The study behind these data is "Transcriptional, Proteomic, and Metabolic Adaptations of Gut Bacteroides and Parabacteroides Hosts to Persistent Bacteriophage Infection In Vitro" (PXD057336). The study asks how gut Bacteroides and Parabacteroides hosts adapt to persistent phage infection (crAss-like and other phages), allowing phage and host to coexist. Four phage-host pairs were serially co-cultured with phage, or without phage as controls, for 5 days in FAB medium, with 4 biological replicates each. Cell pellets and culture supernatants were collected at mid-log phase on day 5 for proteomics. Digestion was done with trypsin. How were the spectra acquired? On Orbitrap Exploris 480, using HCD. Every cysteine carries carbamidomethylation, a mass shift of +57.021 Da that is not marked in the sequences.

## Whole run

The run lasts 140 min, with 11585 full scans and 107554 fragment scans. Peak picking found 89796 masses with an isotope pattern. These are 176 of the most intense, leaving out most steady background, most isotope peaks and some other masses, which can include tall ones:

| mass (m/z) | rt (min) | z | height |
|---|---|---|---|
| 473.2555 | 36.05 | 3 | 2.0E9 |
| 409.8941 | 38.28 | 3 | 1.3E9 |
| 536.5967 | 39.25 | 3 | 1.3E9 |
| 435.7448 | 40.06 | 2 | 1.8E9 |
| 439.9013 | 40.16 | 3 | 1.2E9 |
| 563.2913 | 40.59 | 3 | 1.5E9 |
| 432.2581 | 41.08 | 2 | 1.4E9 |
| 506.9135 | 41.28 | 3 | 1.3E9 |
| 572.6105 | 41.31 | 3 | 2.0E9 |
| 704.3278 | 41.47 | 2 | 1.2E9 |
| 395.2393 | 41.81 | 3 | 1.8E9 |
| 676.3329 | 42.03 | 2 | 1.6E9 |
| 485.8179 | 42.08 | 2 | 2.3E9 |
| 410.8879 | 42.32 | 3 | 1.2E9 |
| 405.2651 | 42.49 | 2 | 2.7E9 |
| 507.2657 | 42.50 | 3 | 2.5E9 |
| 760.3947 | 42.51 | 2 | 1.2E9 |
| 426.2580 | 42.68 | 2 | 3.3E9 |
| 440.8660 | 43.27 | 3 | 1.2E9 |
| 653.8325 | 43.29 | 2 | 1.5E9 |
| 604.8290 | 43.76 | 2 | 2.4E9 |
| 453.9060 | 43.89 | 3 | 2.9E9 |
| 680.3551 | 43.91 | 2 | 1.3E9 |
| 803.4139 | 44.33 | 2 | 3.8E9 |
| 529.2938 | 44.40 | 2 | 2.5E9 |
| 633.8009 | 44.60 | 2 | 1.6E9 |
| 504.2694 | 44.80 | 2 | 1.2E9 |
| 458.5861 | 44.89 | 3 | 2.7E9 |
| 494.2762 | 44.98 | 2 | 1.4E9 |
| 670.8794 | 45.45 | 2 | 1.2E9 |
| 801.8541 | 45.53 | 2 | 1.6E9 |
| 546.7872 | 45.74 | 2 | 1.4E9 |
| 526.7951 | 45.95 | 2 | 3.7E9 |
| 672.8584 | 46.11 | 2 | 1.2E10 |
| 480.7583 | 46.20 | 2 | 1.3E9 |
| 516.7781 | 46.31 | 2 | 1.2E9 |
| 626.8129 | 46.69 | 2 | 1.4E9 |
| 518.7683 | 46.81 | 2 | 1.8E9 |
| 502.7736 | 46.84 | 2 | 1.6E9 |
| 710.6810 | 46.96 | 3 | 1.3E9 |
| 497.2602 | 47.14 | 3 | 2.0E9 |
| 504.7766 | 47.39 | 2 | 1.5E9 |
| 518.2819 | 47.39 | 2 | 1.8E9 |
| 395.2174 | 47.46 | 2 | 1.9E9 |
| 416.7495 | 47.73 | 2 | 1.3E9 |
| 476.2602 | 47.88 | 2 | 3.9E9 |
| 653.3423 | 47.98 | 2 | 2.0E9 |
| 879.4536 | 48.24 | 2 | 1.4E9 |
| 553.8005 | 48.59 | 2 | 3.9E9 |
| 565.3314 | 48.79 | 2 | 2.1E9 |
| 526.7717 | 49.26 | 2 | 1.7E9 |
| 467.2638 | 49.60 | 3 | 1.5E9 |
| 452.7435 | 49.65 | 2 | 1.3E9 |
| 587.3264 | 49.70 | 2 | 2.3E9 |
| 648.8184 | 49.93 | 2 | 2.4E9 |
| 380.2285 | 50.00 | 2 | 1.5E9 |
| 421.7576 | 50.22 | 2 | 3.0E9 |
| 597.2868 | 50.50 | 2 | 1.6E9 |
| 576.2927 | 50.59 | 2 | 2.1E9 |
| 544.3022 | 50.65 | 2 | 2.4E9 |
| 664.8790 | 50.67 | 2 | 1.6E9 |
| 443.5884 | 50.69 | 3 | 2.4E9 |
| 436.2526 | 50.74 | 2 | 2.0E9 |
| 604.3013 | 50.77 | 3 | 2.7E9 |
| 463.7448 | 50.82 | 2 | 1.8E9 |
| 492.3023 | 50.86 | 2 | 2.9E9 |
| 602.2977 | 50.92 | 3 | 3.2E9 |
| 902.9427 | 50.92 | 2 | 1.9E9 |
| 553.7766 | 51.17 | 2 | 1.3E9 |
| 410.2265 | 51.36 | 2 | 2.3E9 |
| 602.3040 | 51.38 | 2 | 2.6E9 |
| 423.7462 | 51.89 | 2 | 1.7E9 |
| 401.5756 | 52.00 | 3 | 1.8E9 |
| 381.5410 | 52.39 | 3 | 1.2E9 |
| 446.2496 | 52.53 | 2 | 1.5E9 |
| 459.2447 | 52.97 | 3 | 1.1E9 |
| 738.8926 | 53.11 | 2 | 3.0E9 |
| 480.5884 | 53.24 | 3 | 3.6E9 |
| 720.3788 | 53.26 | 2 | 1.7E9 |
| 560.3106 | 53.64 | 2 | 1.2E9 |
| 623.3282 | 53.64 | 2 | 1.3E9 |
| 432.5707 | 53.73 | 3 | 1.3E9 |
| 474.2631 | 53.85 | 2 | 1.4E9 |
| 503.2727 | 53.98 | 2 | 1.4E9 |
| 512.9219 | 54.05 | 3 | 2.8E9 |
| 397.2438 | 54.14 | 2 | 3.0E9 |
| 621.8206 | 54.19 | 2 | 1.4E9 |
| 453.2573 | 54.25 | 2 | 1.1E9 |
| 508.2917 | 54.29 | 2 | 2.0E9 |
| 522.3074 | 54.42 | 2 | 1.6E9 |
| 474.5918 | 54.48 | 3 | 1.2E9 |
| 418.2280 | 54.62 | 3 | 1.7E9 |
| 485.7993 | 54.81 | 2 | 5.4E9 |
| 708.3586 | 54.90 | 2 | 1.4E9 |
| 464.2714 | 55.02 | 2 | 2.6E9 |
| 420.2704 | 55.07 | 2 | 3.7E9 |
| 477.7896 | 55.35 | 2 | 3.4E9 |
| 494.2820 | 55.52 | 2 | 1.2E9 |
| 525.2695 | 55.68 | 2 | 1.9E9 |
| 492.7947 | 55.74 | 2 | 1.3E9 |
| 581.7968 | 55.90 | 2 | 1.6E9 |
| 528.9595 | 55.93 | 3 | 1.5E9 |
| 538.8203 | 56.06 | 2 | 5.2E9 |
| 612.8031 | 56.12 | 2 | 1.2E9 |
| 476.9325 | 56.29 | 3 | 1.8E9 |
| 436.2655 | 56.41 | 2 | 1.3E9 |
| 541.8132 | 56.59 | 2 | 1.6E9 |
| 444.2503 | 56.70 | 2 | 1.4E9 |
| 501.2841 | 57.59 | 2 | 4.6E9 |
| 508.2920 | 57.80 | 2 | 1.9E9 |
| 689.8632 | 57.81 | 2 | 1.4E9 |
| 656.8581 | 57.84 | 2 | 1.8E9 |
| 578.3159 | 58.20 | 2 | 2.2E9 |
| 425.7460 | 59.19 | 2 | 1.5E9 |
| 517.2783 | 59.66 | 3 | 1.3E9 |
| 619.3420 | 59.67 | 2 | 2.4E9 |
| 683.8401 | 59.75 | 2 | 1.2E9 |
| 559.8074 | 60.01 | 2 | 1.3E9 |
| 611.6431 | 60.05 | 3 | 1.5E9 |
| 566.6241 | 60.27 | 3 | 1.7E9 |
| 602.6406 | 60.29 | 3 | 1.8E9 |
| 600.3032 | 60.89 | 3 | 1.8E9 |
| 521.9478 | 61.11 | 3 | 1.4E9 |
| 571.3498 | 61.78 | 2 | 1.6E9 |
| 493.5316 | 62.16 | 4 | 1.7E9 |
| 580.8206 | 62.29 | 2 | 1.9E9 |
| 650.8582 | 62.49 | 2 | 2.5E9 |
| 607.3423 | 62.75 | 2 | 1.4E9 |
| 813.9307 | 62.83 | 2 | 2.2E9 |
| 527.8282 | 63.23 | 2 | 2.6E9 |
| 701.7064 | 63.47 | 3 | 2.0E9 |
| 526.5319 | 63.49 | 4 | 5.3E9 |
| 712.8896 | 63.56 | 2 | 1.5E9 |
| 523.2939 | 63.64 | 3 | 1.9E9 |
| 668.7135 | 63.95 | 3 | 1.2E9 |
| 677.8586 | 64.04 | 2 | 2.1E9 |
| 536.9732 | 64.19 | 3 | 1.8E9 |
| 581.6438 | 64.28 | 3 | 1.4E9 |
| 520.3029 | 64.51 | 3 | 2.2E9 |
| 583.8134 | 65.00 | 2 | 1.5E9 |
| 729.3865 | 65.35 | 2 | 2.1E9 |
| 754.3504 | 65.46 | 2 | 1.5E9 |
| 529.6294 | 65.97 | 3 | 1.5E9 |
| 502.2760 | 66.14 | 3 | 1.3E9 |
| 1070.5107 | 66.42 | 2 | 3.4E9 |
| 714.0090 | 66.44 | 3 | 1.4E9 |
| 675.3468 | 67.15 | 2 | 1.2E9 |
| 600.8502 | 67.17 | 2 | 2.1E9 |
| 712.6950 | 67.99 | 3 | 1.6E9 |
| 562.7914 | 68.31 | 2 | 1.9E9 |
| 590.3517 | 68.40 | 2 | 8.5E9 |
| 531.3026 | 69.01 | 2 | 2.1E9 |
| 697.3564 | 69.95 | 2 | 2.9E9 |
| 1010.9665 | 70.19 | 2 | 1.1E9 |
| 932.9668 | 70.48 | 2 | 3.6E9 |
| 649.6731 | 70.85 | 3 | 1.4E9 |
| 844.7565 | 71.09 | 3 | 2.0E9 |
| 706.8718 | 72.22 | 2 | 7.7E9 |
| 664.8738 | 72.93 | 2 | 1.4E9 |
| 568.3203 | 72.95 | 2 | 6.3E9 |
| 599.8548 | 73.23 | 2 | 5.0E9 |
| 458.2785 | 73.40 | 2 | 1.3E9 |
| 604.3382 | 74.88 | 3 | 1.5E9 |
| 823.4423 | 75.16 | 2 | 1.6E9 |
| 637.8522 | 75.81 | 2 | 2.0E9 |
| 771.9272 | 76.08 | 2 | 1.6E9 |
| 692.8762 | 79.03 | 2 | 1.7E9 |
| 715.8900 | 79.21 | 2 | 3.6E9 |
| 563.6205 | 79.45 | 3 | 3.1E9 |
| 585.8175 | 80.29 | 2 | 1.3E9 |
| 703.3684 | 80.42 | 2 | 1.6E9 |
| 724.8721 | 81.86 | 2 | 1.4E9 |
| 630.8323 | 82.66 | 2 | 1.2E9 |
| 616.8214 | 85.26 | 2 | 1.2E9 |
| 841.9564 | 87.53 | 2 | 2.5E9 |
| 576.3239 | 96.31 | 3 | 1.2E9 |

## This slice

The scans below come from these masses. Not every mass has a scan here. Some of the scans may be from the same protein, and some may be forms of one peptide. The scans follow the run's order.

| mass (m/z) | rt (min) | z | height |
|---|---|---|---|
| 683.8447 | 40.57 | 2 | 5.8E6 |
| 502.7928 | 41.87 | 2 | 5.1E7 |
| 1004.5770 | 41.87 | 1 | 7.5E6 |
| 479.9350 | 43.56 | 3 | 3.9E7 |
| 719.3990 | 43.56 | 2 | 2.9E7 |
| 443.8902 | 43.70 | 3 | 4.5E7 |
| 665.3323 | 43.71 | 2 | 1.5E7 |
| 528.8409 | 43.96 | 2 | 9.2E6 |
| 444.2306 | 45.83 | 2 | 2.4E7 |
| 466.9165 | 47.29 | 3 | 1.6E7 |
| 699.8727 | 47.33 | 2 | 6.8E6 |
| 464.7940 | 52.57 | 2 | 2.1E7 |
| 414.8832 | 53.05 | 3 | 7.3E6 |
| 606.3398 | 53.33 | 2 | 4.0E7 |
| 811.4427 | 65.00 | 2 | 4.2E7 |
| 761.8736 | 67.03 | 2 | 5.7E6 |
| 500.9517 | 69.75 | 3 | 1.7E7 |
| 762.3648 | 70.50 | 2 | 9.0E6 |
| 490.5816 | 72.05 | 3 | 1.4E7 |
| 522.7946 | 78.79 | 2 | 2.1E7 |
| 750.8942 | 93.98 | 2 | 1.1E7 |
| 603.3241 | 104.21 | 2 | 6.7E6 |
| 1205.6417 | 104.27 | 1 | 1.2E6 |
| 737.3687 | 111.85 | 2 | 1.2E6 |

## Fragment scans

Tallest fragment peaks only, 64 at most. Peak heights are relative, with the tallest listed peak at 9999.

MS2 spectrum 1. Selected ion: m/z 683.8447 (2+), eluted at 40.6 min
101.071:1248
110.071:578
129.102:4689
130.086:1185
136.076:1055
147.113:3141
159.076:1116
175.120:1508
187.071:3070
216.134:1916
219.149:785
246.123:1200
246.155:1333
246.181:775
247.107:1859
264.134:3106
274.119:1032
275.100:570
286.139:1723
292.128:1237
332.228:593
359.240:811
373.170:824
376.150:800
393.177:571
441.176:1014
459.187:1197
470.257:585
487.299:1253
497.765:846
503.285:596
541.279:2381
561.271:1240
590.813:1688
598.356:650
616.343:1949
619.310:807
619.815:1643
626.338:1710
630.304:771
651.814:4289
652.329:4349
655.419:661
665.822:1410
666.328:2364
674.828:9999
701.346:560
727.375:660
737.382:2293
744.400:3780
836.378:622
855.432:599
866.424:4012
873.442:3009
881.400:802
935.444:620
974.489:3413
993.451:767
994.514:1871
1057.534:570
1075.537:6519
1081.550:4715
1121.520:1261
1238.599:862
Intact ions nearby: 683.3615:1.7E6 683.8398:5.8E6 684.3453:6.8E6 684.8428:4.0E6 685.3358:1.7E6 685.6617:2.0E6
Top candidate: DAVSKEAYEQVK (confident, 99%)
Fragment matches:
* 101.07 = Imm-Q
* 129.10 = y1-H2O
* 130.09 = y1-NH3
* 136.08 = Imm-Y
* 147.11 = y1
* 159.08 = a2
* 187.07 = b2
* 216.13 = internal SK
* 246.18 = y2
* 286.14 = b3
* 373.17 = b4
* 497.77 = y8 2+
* 503.29 = y4
* 541.28 = y9 2+
* 590.81 = y10 2+
* 630.30 = b6
* 701.35 = b7
* 737.38 = y6
* 866.42 = y7
* 993.45 = b9
* 994.51 = y8
* 1081.55 = y9
Probably mixed in: QYTTEQEQIAR [z=2] - y1 175.12, y2 246.16, b2 292.13, y3 359.24, b3 393.18, y4 487.30, y5 616.34, y6 744.40, y7 873.44, y8 974.49, y9 1075.54, y10 1238.60

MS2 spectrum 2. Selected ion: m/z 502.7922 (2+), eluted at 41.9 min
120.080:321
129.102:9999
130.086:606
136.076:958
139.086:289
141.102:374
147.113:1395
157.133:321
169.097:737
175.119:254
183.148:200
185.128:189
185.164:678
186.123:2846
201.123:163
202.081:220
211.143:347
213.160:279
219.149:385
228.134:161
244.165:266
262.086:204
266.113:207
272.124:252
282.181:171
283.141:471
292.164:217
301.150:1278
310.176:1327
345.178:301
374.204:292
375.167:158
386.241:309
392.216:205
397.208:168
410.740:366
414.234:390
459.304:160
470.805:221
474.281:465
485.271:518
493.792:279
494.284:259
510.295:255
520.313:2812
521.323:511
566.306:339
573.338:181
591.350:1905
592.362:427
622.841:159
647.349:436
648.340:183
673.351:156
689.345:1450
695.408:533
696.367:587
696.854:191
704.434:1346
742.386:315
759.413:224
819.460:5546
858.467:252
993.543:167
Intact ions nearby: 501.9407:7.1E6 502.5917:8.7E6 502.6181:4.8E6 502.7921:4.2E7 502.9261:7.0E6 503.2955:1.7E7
Top candidate: GKDIAPLYK (confident, 99%)
Fragment matches:
* 129.10 = y1-H2O
* 130.09 = y1-NH3
* 136.08 = Imm-Y
* 147.11 = y1
* 157.13 = internal IA-CO
* 169.10 = b2-NH3
* 183.15 = internal PL-CO
* 185.13 = internal IA
* 186.12 = b2
* 211.14 = internal PL
* 282.18 = internal IAP
* 283.14 = b3-H2O
* 292.16 = y2-H2O
* 301.15 = b3
* 310.18 = y2
* 374.20 = internal PLY
* 386.24 = a4
* 397.21 = b4-NH3
* 414.23 = b4
* 474.28 = y8 2+
* 485.27 = b5
* 493.79 = parent-H2O 2+
* 494.28 = parent-NH3 2+
* 520.31 = y4
* 591.35 = y5
* 695.41 = b7
* 704.43 = y6
* 819.46 = y7
* 858.47 = b8

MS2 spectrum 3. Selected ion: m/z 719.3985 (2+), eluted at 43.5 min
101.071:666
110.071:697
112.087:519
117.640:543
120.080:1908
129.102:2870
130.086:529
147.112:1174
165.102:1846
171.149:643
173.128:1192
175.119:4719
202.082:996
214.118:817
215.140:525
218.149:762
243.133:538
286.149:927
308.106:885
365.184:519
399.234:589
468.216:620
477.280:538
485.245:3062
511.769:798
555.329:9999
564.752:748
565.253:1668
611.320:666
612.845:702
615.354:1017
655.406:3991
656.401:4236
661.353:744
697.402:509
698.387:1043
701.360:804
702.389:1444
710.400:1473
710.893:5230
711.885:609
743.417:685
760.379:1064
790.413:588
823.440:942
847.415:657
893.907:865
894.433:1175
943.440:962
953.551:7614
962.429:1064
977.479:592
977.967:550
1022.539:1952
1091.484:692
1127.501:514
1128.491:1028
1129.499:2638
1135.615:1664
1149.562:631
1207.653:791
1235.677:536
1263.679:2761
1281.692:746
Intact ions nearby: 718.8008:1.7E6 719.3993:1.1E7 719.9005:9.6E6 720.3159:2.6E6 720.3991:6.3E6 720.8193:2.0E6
Top candidate: VNDRPLQAQLQR (confident, 99%)
Fragment matches:
* 101.07 = Imm-Q
* 112.09 = Imm-R-NH3
* 175.12 = y1
* 214.12 = b2
* 286.15 = y2-NH3
* 399.23 = y3-NH3
* 468.22 = b4-NH3
* 477.28 = y8 2+
* 485.25 = b4
* 511.77 = b9 2+
* 555.33 = y9 2+
* 612.85 = y10 2+
* 615.35 = y5
* 661.35 = y11-NH3 2+
* 710.40 = parent-H2O 2+
* 710.89 = parent-NH3 2+
* 743.42 = y6
* 823.44 = b7
* 953.55 = y8
* 1022.54 = b9
* 1135.62 = b10
* 1207.65 = y10-NH3
* 1235.68 = a11
* 1263.68 = b11

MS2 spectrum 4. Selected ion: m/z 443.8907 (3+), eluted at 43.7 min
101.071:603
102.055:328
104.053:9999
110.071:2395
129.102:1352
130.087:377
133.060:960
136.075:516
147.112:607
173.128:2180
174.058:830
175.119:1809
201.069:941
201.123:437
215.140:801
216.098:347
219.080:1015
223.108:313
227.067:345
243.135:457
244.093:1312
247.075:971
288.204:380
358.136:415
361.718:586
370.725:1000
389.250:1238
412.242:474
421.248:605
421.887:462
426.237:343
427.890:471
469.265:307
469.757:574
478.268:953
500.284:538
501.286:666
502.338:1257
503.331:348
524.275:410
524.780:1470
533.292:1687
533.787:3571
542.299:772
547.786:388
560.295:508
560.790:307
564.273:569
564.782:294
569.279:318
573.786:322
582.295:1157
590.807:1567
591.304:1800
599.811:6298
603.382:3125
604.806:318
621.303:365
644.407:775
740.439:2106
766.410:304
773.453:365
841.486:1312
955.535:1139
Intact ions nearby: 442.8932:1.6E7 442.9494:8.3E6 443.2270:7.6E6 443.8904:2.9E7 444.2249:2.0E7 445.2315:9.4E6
Top candidate: MDQNTHTLTLR (confident, 99%)
Fragment matches:
* 101.07 = Imm-Q
* 104.05 = Imm-M
* 110.07 = Imm-H
* 175.12 = y1
* 215.14 = internal TL
* 216.10 = internal NT
* 219.08 = a2
* 244.09 = internal DQ
* 247.08 = b2
* 288.20 = y2
* 358.14 = internal DQN
* 361.72 = y6-H2O 2+
* 370.73 = y6 2+
* 389.25 = y3
* 412.24 = y7-H2O 2+
* 421.25 = y7 2+
* 469.27 = y8-H2O 2+
* 469.76 = y8-NH3 2+
* 478.27 = y8 2+
* 502.34 = y4
* 533.29 = y9-H2O 2+
* 533.79 = y9-NH3 2+
* 542.30 = y9 2+
* 569.28 = b10-H2O 2+
* 590.81 = y10-H2O 2+
* 591.30 = y10-NH3 2+
* 599.81 = y10 2+
* 603.38 = y5
* 740.44 = y6
* 841.49 = y7
* 955.54 = y8

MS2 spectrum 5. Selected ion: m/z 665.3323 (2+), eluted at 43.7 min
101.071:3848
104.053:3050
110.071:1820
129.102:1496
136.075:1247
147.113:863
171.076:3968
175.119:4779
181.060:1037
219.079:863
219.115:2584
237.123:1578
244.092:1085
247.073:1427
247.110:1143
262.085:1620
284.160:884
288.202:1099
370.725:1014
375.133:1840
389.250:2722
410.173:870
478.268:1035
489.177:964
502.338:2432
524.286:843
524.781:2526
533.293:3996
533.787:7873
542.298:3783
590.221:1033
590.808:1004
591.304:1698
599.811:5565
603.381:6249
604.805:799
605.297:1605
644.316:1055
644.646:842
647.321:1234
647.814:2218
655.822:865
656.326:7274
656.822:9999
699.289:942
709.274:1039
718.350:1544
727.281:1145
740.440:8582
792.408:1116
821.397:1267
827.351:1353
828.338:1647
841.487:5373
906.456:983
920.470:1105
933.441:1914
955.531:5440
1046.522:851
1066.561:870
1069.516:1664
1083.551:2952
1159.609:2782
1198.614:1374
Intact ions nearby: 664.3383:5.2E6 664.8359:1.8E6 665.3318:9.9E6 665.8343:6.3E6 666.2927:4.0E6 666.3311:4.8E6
The same neutral mass as scan 4, in a different charge state and at about the same time. The peaks in common include scan 4's y5, y6, y6 2+, y7, y8, y8 2+, y9 2+ and y10 2+.
Top candidate: MDQNTHTLTLR (confident, 99%)
Fragment matches:
* 101.07 = Imm-Q
* 104.05 = Imm-M
* 110.07 = Imm-H
* 175.12 = y1
* 219.08 = a2
* 244.09 = internal DQ
* 247.07 = b2
* 288.20 = y2
* 370.73 = y6 2+
* 375.13 = b3
* 389.25 = y3
* 478.27 = y8 2+
* 489.18 = b4
* 502.34 = y4
* 533.29 = y9-H2O 2+
* 533.79 = y9-NH3 2+
* 542.30 = y9 2+
* 590.22 = b5
* 590.81 = y10-H2O 2+
* 591.30 = y10-NH3 2+
* 599.81 = y10 2+
* 603.38 = y5
* 656.33 = parent-H2O 2+
* 656.82 = parent-NH3 2+
* 699.29 = a6
* 709.27 = b6-H2O
* 727.28 = b6
* 740.44 = y6
* 841.49 = y7
* 955.53 = y8
* 1066.56 = y9-NH3
* 1198.61 = y10

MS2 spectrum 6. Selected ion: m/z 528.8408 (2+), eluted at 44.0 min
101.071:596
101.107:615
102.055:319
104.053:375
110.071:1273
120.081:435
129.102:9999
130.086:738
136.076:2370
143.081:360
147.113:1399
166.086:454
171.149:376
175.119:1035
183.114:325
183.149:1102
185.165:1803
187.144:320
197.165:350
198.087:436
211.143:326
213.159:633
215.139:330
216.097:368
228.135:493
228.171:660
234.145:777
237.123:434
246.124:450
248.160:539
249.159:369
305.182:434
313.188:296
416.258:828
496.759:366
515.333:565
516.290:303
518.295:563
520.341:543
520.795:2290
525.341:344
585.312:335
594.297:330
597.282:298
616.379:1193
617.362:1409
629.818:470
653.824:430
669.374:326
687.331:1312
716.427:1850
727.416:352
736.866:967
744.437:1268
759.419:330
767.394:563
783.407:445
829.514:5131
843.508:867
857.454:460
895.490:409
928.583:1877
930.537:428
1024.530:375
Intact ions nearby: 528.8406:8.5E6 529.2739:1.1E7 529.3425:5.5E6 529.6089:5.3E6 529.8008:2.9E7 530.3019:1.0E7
Top candidate: KVLVVNVASK (confident, 99%)
Fragment matches:
* 101.11 = a1
* 129.10 = y1-H2O
* 130.09 = y1-NH3
* 147.11 = y1
* 211.14 = b2-NH3
* 228.17 = b2
* 234.15 = y2
* 305.18 = y3
* 313.19 = internal VVN
* 518.30 = y5
* 617.36 = y6
* 716.43 = y7
* 829.51 = y8
* 928.58 = y9
Probably mixed in: QSVQTVGAIR [z=2] - y1 175.12, b2 216.10, y4 416.26, y5 515.33, y6 616.38, y7 744.44, y8 843.51, y9 930.54

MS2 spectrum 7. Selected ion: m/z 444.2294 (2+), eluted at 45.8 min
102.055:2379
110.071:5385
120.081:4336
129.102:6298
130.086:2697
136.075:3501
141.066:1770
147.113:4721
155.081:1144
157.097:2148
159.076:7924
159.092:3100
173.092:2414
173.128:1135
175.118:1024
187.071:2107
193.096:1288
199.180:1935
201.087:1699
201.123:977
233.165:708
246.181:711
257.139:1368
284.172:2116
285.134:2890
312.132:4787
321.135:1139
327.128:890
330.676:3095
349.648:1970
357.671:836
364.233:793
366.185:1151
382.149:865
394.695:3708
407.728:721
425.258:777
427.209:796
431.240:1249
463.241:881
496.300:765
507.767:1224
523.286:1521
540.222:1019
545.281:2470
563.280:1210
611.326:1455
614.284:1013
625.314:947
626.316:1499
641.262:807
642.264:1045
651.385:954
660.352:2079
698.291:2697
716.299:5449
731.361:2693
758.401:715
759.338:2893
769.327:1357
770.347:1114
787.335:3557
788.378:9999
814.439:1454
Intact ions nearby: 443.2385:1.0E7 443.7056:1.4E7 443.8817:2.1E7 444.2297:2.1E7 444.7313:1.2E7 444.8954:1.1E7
Top candidate: VGWNFHK (confident, 99%)
Fragment matches:
* 110.07 = Imm-H
* 120.08 = Imm-F
* 129.10 = a2
* 130.09 = y1-NH3
* 147.11 = y1
* 157.10 = b2
* 159.09 = Imm-W
* 284.17 = y2
* 357.67 = y5-NH3 2+
* 366.19 = y5 2+
* 394.70 = y6 2+
* 431.24 = y3
* 545.28 = y4
* 731.36 = y5
* 788.38 = y6

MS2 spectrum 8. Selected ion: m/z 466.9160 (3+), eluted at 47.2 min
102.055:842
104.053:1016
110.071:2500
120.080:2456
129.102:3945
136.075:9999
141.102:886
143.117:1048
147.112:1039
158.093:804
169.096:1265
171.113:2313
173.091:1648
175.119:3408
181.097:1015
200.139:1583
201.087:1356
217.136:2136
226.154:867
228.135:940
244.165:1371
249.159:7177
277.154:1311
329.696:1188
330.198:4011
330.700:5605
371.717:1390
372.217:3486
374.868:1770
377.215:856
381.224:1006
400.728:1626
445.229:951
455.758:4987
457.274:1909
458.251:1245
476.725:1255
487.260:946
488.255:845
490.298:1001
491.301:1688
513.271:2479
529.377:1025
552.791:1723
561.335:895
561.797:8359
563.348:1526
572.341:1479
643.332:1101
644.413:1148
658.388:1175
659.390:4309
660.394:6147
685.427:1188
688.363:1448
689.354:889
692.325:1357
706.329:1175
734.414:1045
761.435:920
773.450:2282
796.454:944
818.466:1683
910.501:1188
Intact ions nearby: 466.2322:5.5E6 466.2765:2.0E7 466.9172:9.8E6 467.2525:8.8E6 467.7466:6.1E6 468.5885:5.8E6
Top candidate: LYPDHEDLLKR (confident, 99%)
Fragment matches:
* 102.06 = Imm-E
* 110.07 = Imm-H
* 136.08 = Imm-Y
* 158.09 = y1-NH3
* 175.12 = y1
* 200.14 = y3-NH3 2+
* 249.16 = a2
* 277.15 = b2
* 374.87 = y9 3+
* 455.76 = y7 2+
* 513.27 = y8 2+
* 529.38 = y4
* 552.79 = y9-H2O 2+
* 561.80 = y9 2+
* 643.33 = y10 2+
* 644.41 = y5
* 773.45 = y6
* 910.50 = y7

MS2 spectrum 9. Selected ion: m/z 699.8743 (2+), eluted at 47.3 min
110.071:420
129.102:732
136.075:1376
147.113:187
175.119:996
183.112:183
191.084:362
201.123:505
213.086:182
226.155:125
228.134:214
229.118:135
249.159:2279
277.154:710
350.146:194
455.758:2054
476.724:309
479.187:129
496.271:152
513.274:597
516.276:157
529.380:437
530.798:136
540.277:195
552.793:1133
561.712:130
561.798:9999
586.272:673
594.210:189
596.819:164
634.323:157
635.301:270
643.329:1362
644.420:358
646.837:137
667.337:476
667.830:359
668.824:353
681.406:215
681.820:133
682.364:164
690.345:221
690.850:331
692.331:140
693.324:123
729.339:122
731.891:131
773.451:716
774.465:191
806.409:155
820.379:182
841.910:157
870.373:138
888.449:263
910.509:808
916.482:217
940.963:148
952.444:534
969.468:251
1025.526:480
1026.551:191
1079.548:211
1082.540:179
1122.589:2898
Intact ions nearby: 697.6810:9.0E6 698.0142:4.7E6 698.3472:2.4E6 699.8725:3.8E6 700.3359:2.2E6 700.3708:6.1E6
The same neutral mass as scan 8, at another charge and at about the same time. Recurring here: that scan's y1, y4, y6, y7, y7 2+, y8 2+, y9 2+ and y10 2+.
Top candidate: LYPDHEDLLKR (confident, 99%)
Fragment matches:
* 110.07 = Imm-H
* 136.08 = Imm-Y
* 175.12 = y1
* 201.12 = internal DL-CO
* 213.09 = internal PD
* 229.12 = internal DL
* 249.16 = a2
* 277.15 = b2
* 350.15 = internal PDH
* 455.76 = y7 2+
* 479.19 = internal PDHE
* 513.27 = y8 2+
* 529.38 = y4
* 552.79 = y9-H2O 2+
* 561.80 = y9 2+
* 634.32 = y10-H2O 2+
* 643.33 = y10 2+
* 773.45 = y6
* 910.51 = y7
* 1122.59 = y9

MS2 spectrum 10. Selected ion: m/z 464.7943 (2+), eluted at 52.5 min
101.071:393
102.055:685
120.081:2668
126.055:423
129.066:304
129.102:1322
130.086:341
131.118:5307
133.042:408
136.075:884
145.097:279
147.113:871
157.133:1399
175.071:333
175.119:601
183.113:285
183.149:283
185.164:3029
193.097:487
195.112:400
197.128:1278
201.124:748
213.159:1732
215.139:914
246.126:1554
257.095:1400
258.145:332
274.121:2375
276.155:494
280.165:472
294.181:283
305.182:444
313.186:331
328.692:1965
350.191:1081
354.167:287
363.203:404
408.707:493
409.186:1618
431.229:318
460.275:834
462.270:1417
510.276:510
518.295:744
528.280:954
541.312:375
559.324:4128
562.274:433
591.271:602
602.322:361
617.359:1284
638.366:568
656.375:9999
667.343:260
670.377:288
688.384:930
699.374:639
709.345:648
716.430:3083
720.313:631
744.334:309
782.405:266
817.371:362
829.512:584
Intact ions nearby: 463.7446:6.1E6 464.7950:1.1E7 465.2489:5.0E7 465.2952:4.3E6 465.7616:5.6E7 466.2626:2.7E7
Compared with scan 6, this peptide measures about 128.09 Da lighter. Shared peaks include that scan's y1, y3, y5, y6, y7 and y8.
Top candidate: VLVVNVASK (confident, 99%)
Fragment matches:
* 129.10 = y1-H2O
* 130.09 = y1-NH3
* 147.11 = y1
* 185.16 = a2
* 213.16 = b2
* 305.18 = y3
* 518.30 = y5
* 617.36 = y6
* 716.43 = y7
* 829.51 = y8

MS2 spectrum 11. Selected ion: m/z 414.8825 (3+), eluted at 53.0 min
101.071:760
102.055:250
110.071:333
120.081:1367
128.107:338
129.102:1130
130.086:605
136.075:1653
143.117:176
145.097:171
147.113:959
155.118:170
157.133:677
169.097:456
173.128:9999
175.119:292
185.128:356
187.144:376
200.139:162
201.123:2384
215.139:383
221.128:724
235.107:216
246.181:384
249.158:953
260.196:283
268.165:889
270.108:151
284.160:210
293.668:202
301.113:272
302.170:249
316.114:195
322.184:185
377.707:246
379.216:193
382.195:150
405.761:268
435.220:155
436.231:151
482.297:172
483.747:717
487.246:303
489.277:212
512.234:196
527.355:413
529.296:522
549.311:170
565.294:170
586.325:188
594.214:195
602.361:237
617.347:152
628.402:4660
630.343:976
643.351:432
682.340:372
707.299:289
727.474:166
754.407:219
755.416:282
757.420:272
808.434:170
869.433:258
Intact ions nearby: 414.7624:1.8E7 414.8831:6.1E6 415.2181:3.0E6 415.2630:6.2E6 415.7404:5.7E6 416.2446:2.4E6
Compared with scan 8, this peptide measures about 156.10 Da lighter. Moved by the same mass, divided by the ion's charge: scan 8's y6 to 617.35 (y5 here), y7 to 754.41 (y6 here), y7 2+ to 377.71 (y6 2+ here), y8 2+ to 435.22 (y7 2+ here), y9 2+ to 483.75 (y8 2+ here).
Top candidate: LYPDHEDLLK (confident, 99%)
Fragment matches:
* 102.06 = Imm-E
* 110.07 = Imm-H
* 129.10 = y1-H2O
* 130.09 = y1-NH3
* 136.08 = Imm-Y
* 147.11 = y1
* 187.14 = y3 2+
* 249.16 = a2
* 260.20 = y2
* 377.71 = y6 2+
* 435.22 = y7 2+
* 483.75 = y8 2+
* 617.35 = y5
* 754.41 = y6
* 869.43 = y7

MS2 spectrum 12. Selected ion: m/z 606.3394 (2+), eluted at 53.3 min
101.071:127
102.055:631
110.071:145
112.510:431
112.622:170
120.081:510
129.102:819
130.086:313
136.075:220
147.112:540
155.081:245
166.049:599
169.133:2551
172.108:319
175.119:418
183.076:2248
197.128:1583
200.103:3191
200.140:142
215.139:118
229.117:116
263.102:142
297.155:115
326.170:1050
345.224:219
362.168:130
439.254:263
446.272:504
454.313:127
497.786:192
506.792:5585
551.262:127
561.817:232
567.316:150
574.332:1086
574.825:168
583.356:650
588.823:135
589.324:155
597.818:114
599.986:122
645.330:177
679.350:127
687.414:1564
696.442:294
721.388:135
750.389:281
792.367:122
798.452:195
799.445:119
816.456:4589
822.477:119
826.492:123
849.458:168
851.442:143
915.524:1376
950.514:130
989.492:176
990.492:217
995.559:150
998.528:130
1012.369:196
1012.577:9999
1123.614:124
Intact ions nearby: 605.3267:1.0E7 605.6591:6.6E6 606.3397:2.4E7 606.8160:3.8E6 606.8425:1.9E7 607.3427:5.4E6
Top candidate: AQPVEIQTGIR (confident, 99%)
Fragment matches:
* 101.07 = Imm-Q
* 102.06 = Imm-E
* 169.13 = internal PV-CO
* 172.11 = a2
* 175.12 = y1
* 183.08 = b2-NH3
* 197.13 = internal PV
* 200.10 = b2
* 229.12 = internal VE
* 297.16 = b3
* 326.17 = internal PVE
* 345.22 = y3
* 439.25 = internal PVEI
* 446.27 = y4
* 497.79 = y9-H2O 2+
* 506.79 = y9 2+
* 561.82 = y10-H2O 2+
* 567.32 = internal PVEIQ
* 574.33 = y5
* 687.41 = y6
* 798.45 = y7-H2O
* 816.46 = y7
* 915.52 = y8
* 995.56 = y9-NH3
* 1012.58 = y9
* 1123.61 = y10-NH3
Probably mixed in: RIIAELEGDADKNLEK [z=3] - y1 147.11, b4 454.31, b5 583.36, b6 696.44, y9 989.49

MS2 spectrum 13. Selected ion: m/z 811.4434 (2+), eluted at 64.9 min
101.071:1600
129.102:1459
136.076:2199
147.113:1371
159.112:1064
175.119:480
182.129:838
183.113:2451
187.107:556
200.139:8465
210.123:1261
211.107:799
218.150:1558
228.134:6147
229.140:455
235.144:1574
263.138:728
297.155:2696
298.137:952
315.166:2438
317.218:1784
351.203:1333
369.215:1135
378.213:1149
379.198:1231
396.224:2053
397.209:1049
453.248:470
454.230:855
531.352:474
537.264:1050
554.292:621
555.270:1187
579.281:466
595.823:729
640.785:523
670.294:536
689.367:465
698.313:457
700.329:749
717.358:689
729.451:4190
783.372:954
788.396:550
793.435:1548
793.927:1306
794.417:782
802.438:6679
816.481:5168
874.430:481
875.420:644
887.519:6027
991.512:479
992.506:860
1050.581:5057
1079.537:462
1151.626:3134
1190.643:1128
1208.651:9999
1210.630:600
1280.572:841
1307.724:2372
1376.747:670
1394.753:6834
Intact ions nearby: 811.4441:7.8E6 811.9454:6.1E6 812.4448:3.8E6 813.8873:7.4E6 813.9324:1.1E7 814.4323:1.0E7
Top candidate: QVSVGTYASPTTIVAK (confident, 99%)
Fragment matches:
* 101.07 = a1
* 129.10 = y1-H2O
* 136.08 = Imm-Y
* 147.11 = y1
* 159.11 = internal VS-CO
* 187.11 = internal VS
* 200.14 = a2
* 210.12 = b2-H2O
* 211.11 = b2-NH3
* 218.15 = y2
* 228.13 = b2
* 297.16 = b3-H2O
* 298.14 = b3-NH3
* 315.17 = b3
* 317.22 = y3
* 396.22 = b4-H2O
* 397.21 = b4-NH3
* 453.25 = b5-H2O
* 454.23 = b5-NH3
* 531.35 = y5
* 554.29 = b6-H2O
* 595.82 = y12-H2O 2+
* 689.37 = y14-NH3 2+
* 717.36 = b7-H2O
* 729.45 = y7
* 788.40 = b8-H2O
* 802.44 = parent-H2O 2+
* 816.48 = y8
* 875.42 = b9-H2O
* 887.52 = y9
* 1050.58 = y10
* 1151.63 = y11
* 1190.64 = y12-H2O
* 1208.65 = y12
* 1307.72 = y13
* 1376.75 = y14-H2O
* 1394.75 = y14

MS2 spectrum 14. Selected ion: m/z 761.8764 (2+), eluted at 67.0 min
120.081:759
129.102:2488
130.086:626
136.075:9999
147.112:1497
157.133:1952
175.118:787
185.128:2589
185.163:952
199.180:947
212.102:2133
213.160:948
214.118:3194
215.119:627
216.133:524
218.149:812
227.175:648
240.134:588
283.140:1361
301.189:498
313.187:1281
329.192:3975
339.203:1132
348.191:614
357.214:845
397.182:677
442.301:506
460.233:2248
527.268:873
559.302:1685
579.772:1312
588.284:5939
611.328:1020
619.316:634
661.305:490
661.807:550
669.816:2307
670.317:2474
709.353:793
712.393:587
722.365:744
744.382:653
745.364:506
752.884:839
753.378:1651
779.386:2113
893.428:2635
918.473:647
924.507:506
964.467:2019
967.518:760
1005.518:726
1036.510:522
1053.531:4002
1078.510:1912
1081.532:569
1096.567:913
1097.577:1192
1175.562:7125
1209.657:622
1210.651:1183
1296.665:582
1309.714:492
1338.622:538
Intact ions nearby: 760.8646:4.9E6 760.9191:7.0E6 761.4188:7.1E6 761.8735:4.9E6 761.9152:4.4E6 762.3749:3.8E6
Top candidate: ALYPNANGYVMPGR (confident, 99%)
Fragment matches:
* 136.08 = Imm-Y
* 157.13 = a2
* 175.12 = y1
* 185.13 = b2
* 212.10 = internal PN
* 283.14 = internal PNA
* 329.19 = y3
* 348.19 = b3
* 397.18 = internal PNAN
* 460.23 = y4
* 559.30 = y5
* 579.77 = y11-NH3 2+
* 588.28 = y11 2+
* 661.31 = y12-NH3 2+
* 661.81 = y12-NH3 2+ iso1
* 669.82 = y12 2+
* 670.32 = y12 2+ iso1
* 722.37 = y6
* 779.39 = y7
* 893.43 = y8
* 1078.51 = y10
* 1175.56 = y11
* 1338.62 = y12

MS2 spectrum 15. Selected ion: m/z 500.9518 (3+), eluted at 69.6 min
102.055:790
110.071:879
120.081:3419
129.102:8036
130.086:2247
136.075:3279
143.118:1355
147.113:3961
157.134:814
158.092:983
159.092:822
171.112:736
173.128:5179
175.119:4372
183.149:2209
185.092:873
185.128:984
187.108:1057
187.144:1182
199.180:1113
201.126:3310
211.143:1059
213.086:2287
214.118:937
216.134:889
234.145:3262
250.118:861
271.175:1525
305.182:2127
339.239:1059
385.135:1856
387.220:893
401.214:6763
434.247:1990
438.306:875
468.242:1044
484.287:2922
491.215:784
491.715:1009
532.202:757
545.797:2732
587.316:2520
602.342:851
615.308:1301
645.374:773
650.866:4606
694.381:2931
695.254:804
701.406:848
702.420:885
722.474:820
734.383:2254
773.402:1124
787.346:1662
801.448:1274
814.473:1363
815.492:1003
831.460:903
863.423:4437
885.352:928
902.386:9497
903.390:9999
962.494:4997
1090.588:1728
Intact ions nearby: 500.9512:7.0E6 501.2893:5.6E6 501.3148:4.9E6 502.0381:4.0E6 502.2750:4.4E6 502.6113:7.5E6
Top candidate: ISPLKVEFSVPER (confident, 99%)
Fragment matches:
* 102.06 = Imm-E
* 120.08 = Imm-F
* 158.09 = y1-NH3
* 173.13 = a2
* 175.12 = y1
* 201.13 = b2
* 339.24 = internal PLK
* 401.21 = y3
* 434.25 = y11 3+
* 438.31 = internal PLKV
* 545.80 = y9 2+
* 587.32 = y5
* 602.34 = y10 2+
* 650.87 = y11 2+
* 694.38 = y12 2+
* 734.38 = y6
* 863.42 = y7
* 962.49 = y8
* 1090.59 = y9

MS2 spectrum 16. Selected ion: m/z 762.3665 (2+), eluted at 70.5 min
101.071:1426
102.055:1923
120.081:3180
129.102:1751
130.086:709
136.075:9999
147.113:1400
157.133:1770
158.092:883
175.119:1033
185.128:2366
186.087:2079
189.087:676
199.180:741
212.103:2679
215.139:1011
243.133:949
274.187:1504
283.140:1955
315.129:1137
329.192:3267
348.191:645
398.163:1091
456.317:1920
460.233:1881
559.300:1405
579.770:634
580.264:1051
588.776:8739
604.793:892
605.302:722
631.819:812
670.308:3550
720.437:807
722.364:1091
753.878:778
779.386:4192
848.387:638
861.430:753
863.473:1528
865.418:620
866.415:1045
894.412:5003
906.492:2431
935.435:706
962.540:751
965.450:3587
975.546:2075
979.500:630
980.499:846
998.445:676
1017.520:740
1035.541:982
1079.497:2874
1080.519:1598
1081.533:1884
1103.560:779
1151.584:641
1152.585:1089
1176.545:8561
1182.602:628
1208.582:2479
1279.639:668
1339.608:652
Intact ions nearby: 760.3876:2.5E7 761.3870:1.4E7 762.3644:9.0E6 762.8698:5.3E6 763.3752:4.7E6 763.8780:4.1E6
Against scan 14, this peptide measures about 0.98 Da heavier. Shared peaks include scan 14's b2, b3, y1, y3, y4, y5, y6 and y7. Shifted by that mass, divided by the ion's charge: scan 14's y8 to 894.41, y10 to 1079.50, y11 to 1176.55, y11 2+ to 588.78, y12 to 1339.61.
Top candidate: ALYPNAN[+0.9840]GYVMPGR (confident, 99%)
Fragment matches:
* 136.08 = Imm-Y
* 157.13 = a2
* 158.09 = y1-NH3
* 175.12 = y1
* 185.13 = b2
* 186.09 = internal NA
* 212.10 = internal PN
* 283.14 = internal PNA
* 329.19 = y3
* 348.19 = b3
* 398.16 = internal PNAN[+0.9840]
* 460.23 = y4
* 559.30 = y5
* 580.26 = y11-NH3 2+
* 588.78 = y11 2+
* 670.31 = y12 2+
* 722.36 = y6
* 779.39 = y7
* 894.41 = y8
* 1079.50 = y10
* 1176.55 = y11
* 1339.61 = y12

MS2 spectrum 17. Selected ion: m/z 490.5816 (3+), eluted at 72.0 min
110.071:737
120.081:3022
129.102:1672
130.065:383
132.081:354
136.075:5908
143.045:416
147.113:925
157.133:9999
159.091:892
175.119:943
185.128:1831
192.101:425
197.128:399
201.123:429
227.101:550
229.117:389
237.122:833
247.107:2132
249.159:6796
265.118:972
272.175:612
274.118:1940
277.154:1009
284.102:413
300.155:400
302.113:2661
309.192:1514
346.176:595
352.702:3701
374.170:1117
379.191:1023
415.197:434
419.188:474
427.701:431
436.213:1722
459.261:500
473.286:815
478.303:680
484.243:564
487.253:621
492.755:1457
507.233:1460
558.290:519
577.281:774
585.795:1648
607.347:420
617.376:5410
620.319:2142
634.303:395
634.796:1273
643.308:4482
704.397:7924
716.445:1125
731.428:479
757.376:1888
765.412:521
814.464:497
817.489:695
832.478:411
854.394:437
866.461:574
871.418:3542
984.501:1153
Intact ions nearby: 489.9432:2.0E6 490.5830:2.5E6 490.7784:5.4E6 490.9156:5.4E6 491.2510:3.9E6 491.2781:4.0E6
Top candidate: AIDWINHLNMSR (confident, 99%)
Fragment matches:
* 110.07 = Imm-H
* 157.13 = a2
* 159.09 = Imm-W
* 175.12 = y1
* 185.13 = b2
* 300.16 = b3
* 379.19 = y6 2+
* 415.20 = internal IDW
* 427.70 = y7-NH3 2+
* 436.21 = y7 2+
* 484.24 = y8-NH3 2+
* 492.76 = y8 2+
* 507.23 = y4
* 577.28 = y9-NH3 2+
* 585.80 = y9 2+
* 620.32 = y5
* 634.30 = y10-H2O 2+
* 634.80 = y10-NH3 2+
* 643.31 = y10 2+
* 757.38 = y6
* 854.39 = y7-NH3
* 871.42 = y7
* 984.50 = y8

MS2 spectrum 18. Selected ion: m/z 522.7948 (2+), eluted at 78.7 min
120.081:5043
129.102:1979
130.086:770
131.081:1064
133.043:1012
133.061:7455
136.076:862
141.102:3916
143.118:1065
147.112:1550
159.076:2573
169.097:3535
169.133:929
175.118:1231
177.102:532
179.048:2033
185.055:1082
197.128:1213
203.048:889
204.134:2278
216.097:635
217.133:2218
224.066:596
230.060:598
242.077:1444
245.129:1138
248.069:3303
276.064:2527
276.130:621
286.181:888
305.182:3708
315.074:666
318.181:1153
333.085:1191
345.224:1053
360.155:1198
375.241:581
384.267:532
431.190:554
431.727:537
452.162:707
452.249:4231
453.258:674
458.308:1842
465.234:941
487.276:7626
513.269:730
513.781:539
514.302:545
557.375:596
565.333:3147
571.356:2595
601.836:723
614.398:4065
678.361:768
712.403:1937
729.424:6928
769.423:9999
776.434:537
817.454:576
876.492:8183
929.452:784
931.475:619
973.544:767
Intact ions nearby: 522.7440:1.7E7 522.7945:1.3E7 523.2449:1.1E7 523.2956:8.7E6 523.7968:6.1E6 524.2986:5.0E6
Top candidate: APFDGVIGLR (confident, 99%)
Fragment matches:
* 120.08 = Imm-F
* 141.10 = a2
* 169.10 = b2
* 175.12 = y1
* 345.22 = y3
* 360.16 = internal PFD
* 431.19 = b4
* 458.31 = y4
* 487.28 = y9 2+
* 557.38 = y5
* 614.40 = y6
* 712.40 = y7-NH3
* 729.42 = y7
* 876.49 = y8
* 973.54 = y9

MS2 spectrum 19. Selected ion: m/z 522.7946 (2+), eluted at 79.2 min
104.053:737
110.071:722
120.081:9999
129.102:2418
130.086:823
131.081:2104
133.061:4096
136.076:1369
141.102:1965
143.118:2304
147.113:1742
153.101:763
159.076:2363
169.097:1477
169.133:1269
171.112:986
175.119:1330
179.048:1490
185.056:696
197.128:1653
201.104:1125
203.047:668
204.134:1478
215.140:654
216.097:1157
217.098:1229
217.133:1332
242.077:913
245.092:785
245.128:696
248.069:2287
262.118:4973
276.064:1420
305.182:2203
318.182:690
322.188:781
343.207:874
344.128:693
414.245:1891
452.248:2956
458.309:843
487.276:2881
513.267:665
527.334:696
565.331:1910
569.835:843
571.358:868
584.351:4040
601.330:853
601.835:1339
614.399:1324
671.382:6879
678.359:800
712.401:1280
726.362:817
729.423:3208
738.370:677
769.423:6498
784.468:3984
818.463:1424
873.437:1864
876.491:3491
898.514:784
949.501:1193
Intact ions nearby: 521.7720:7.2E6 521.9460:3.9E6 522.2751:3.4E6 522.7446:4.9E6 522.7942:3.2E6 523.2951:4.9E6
The same precursor as scan 18. Shared peaks include that scan's b2, y1, y4, y6, y7, y8 and y9 2+.
Top candidate: APFDGVIGLR (confident, 99%)
Fragment matches:
* 120.08 = Imm-F
* 141.10 = a2
* 169.10 = b2
* 175.12 = y1
* 458.31 = y4
* 487.28 = y9 2+
* 614.40 = y6
* 712.40 = y7-NH3
* 729.42 = y7
* 876.49 = y8

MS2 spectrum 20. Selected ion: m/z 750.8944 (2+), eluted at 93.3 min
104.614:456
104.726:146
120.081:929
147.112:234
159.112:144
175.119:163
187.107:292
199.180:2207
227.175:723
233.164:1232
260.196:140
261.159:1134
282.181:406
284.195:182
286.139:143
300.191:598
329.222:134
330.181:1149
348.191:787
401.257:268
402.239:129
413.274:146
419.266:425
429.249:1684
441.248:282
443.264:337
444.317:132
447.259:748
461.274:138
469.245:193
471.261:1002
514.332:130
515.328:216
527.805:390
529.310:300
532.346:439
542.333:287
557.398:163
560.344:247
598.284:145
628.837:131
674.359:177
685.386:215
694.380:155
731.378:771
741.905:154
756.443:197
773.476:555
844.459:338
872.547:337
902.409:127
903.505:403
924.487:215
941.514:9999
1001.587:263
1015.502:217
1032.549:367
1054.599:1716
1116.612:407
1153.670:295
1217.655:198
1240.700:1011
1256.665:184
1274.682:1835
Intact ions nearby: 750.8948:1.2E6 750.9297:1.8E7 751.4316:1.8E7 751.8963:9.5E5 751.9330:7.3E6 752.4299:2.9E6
Top candidate: unassigned
Part of the spectrum fits: IIGTDEVTDLALIK [z=2] - y1 147.11, b2 227.18, y2 260.20, b3 284.20, y4 444.32, y5 557.40, y7 773.48, y8 872.55, y9 1001.59, y10 1116.61, y11 1217.66, y12 1274.68

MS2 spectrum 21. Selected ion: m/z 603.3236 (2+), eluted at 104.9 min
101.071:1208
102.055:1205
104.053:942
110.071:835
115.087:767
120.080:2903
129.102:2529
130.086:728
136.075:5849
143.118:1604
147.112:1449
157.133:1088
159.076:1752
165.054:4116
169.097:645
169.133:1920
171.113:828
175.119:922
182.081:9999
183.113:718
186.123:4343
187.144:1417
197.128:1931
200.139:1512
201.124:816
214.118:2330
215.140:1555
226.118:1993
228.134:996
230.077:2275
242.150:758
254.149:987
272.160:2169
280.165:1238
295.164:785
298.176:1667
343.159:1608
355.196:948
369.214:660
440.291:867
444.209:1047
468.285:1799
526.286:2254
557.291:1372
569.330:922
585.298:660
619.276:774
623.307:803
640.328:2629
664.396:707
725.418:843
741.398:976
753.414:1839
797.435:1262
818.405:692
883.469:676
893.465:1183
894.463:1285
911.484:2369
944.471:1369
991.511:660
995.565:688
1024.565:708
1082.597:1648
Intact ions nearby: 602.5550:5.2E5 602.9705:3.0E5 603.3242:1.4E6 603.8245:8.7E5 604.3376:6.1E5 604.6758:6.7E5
Top candidate: TGLPVTLDNIY (confident, 99%)
Fragment matches:
* 136.08 = Imm-Y
* 159.08 = b2
* 182.08 = y1
* 254.15 = b3-H2O
* 272.16 = b3
* 280.17 = internal PVT-H2O
* 295.16 = y2
* 298.18 = internal PVT
* 343.16 = internal LDN
* 369.21 = b4
* 444.21 = internal TLDN
* 468.29 = b5
* 526.29 = internal PVTLD
* 569.33 = b6
* 640.33 = internal PVTLDN
* 664.40 = b7-H2O
* 797.44 = b8
* 893.47 = b9-H2O
* 894.46 = b9-NH3
* 911.48 = b9
* 1024.57 = b10

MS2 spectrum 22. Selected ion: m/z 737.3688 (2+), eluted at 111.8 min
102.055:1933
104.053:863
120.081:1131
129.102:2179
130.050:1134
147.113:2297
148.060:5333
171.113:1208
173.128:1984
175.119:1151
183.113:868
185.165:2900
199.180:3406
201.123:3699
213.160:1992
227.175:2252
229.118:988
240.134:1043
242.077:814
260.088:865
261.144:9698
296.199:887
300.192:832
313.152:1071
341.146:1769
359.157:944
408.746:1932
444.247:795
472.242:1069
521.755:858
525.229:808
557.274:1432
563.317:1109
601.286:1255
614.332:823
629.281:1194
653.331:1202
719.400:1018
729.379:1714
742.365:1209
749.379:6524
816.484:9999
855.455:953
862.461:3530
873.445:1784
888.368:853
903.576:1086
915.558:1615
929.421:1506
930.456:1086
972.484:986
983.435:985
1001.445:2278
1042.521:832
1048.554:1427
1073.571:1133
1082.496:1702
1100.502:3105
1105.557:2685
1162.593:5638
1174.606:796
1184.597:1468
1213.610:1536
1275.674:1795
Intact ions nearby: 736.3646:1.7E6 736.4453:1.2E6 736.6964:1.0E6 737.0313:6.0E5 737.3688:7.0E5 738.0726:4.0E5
Top candidate: unassigned

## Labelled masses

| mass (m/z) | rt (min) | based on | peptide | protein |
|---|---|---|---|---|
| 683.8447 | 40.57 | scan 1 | DAVSKEAYEQVK | Multidrug resistance protein MdtE (A0A6N2VKF1) |
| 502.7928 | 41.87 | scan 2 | GKDIAPLYK | Glutathione peroxidase (A0A139LGQ0) |
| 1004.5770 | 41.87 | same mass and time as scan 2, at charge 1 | GKDIAPLYK | Glutathione peroxidase (A0A139LGQ0) |
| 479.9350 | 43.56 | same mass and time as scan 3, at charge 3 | VNDRPLQAQLQR | Multidrug resistance protein MdtE (A0A6N2VKF1) |
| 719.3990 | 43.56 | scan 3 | VNDRPLQAQLQR | Multidrug resistance protein MdtE (A0A6N2VKF1) |
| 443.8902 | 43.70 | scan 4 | MDQNTHTLTLR | Multidrug resistance protein MdtE (A0A6N2VKF1) |
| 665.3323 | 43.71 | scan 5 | MDQNTHTLTLR | Multidrug resistance protein MdtE (A0A6N2VKF1) |
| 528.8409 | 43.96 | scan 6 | KVLVVNVASK | Glutathione peroxidase (A0A139LGQ0) |
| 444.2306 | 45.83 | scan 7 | VGWNFHK | Glutathione peroxidase (A0A139LGQ0) |
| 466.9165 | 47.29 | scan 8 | LYPDHEDLLKR | Cupin domain-containing protein (A0AB37M851) |
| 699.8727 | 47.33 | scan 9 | LYPDHEDLLKR | Cupin domain-containing protein (A0AB37M851) |
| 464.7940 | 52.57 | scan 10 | VLVVNVASK | Glutathione peroxidase (A0A139LGQ0) |
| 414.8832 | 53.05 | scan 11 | LYPDHEDLLK | Cupin domain-containing protein (A0AB37M851) |
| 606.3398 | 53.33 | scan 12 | AQPVEIQTGIR | Multidrug resistance protein MdtE (A0A6N2VKF1) |
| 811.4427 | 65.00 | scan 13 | QVSVGTYASPTTIVAK | Multidrug resistance protein MdtE (A0A6N2VKF1) |
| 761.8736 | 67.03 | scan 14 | ALYPNANGYVMPGR | Multidrug resistance protein MdtE (A0A6N2VKF1) |
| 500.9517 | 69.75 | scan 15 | ISPLKVEFSVPER | Multidrug resistance protein MdtE (A0A6N2VKF1) |
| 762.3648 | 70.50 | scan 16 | ALYPNAN[+0.9840]GYVMPGR | Multidrug resistance protein MdtE (A0A6N2VKF1) |
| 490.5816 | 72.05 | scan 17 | AIDWINHLNMSR | Cupin domain-containing protein (A0AB37M851) |
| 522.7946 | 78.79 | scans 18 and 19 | APFDGVIGLR | Multidrug resistance protein MdtE (A0A6N2VKF1) |
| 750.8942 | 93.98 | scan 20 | unknown | - |
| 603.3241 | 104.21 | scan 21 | TGLPVTLDNIY | Multidrug resistance protein MdtE (A0A6N2VKF1) |
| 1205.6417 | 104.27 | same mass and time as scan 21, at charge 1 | TGLPVTLDNIY | Multidrug resistance protein MdtE (A0A6N2VKF1) |
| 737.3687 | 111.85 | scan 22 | unknown | - |

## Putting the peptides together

- Scans 1, 3, 4, 5, 12, 13, 14, 15, 16, 18, 19 and 21: 9 peptides of Multidrug resistance protein MdtE (mdtE_2, A0A6N2VKF1, Bacteroides intestinalis). These scans cover residues 108-119, 141-152, 176-201, 205-217, 250-274, 313-323 and 350-360 of its 360 residues.
- Scans 2, 6, 7 and 10: 4 peptides of Glutathione peroxidase (HMPREF2531_02264, A0A139LGQ0, Bacteroides intestinalis). These scans cover residues 64-73, 138-146 and 161-167 of its 197 residues.
- Scans 8, 9, 11 and 17: 3 peptides of Cupin domain-containing protein (DWZ32_17200, A0AB37M851, Bacteroides intestinalis). These scans cover residues 3-14 and 141-151 of its 154 residues.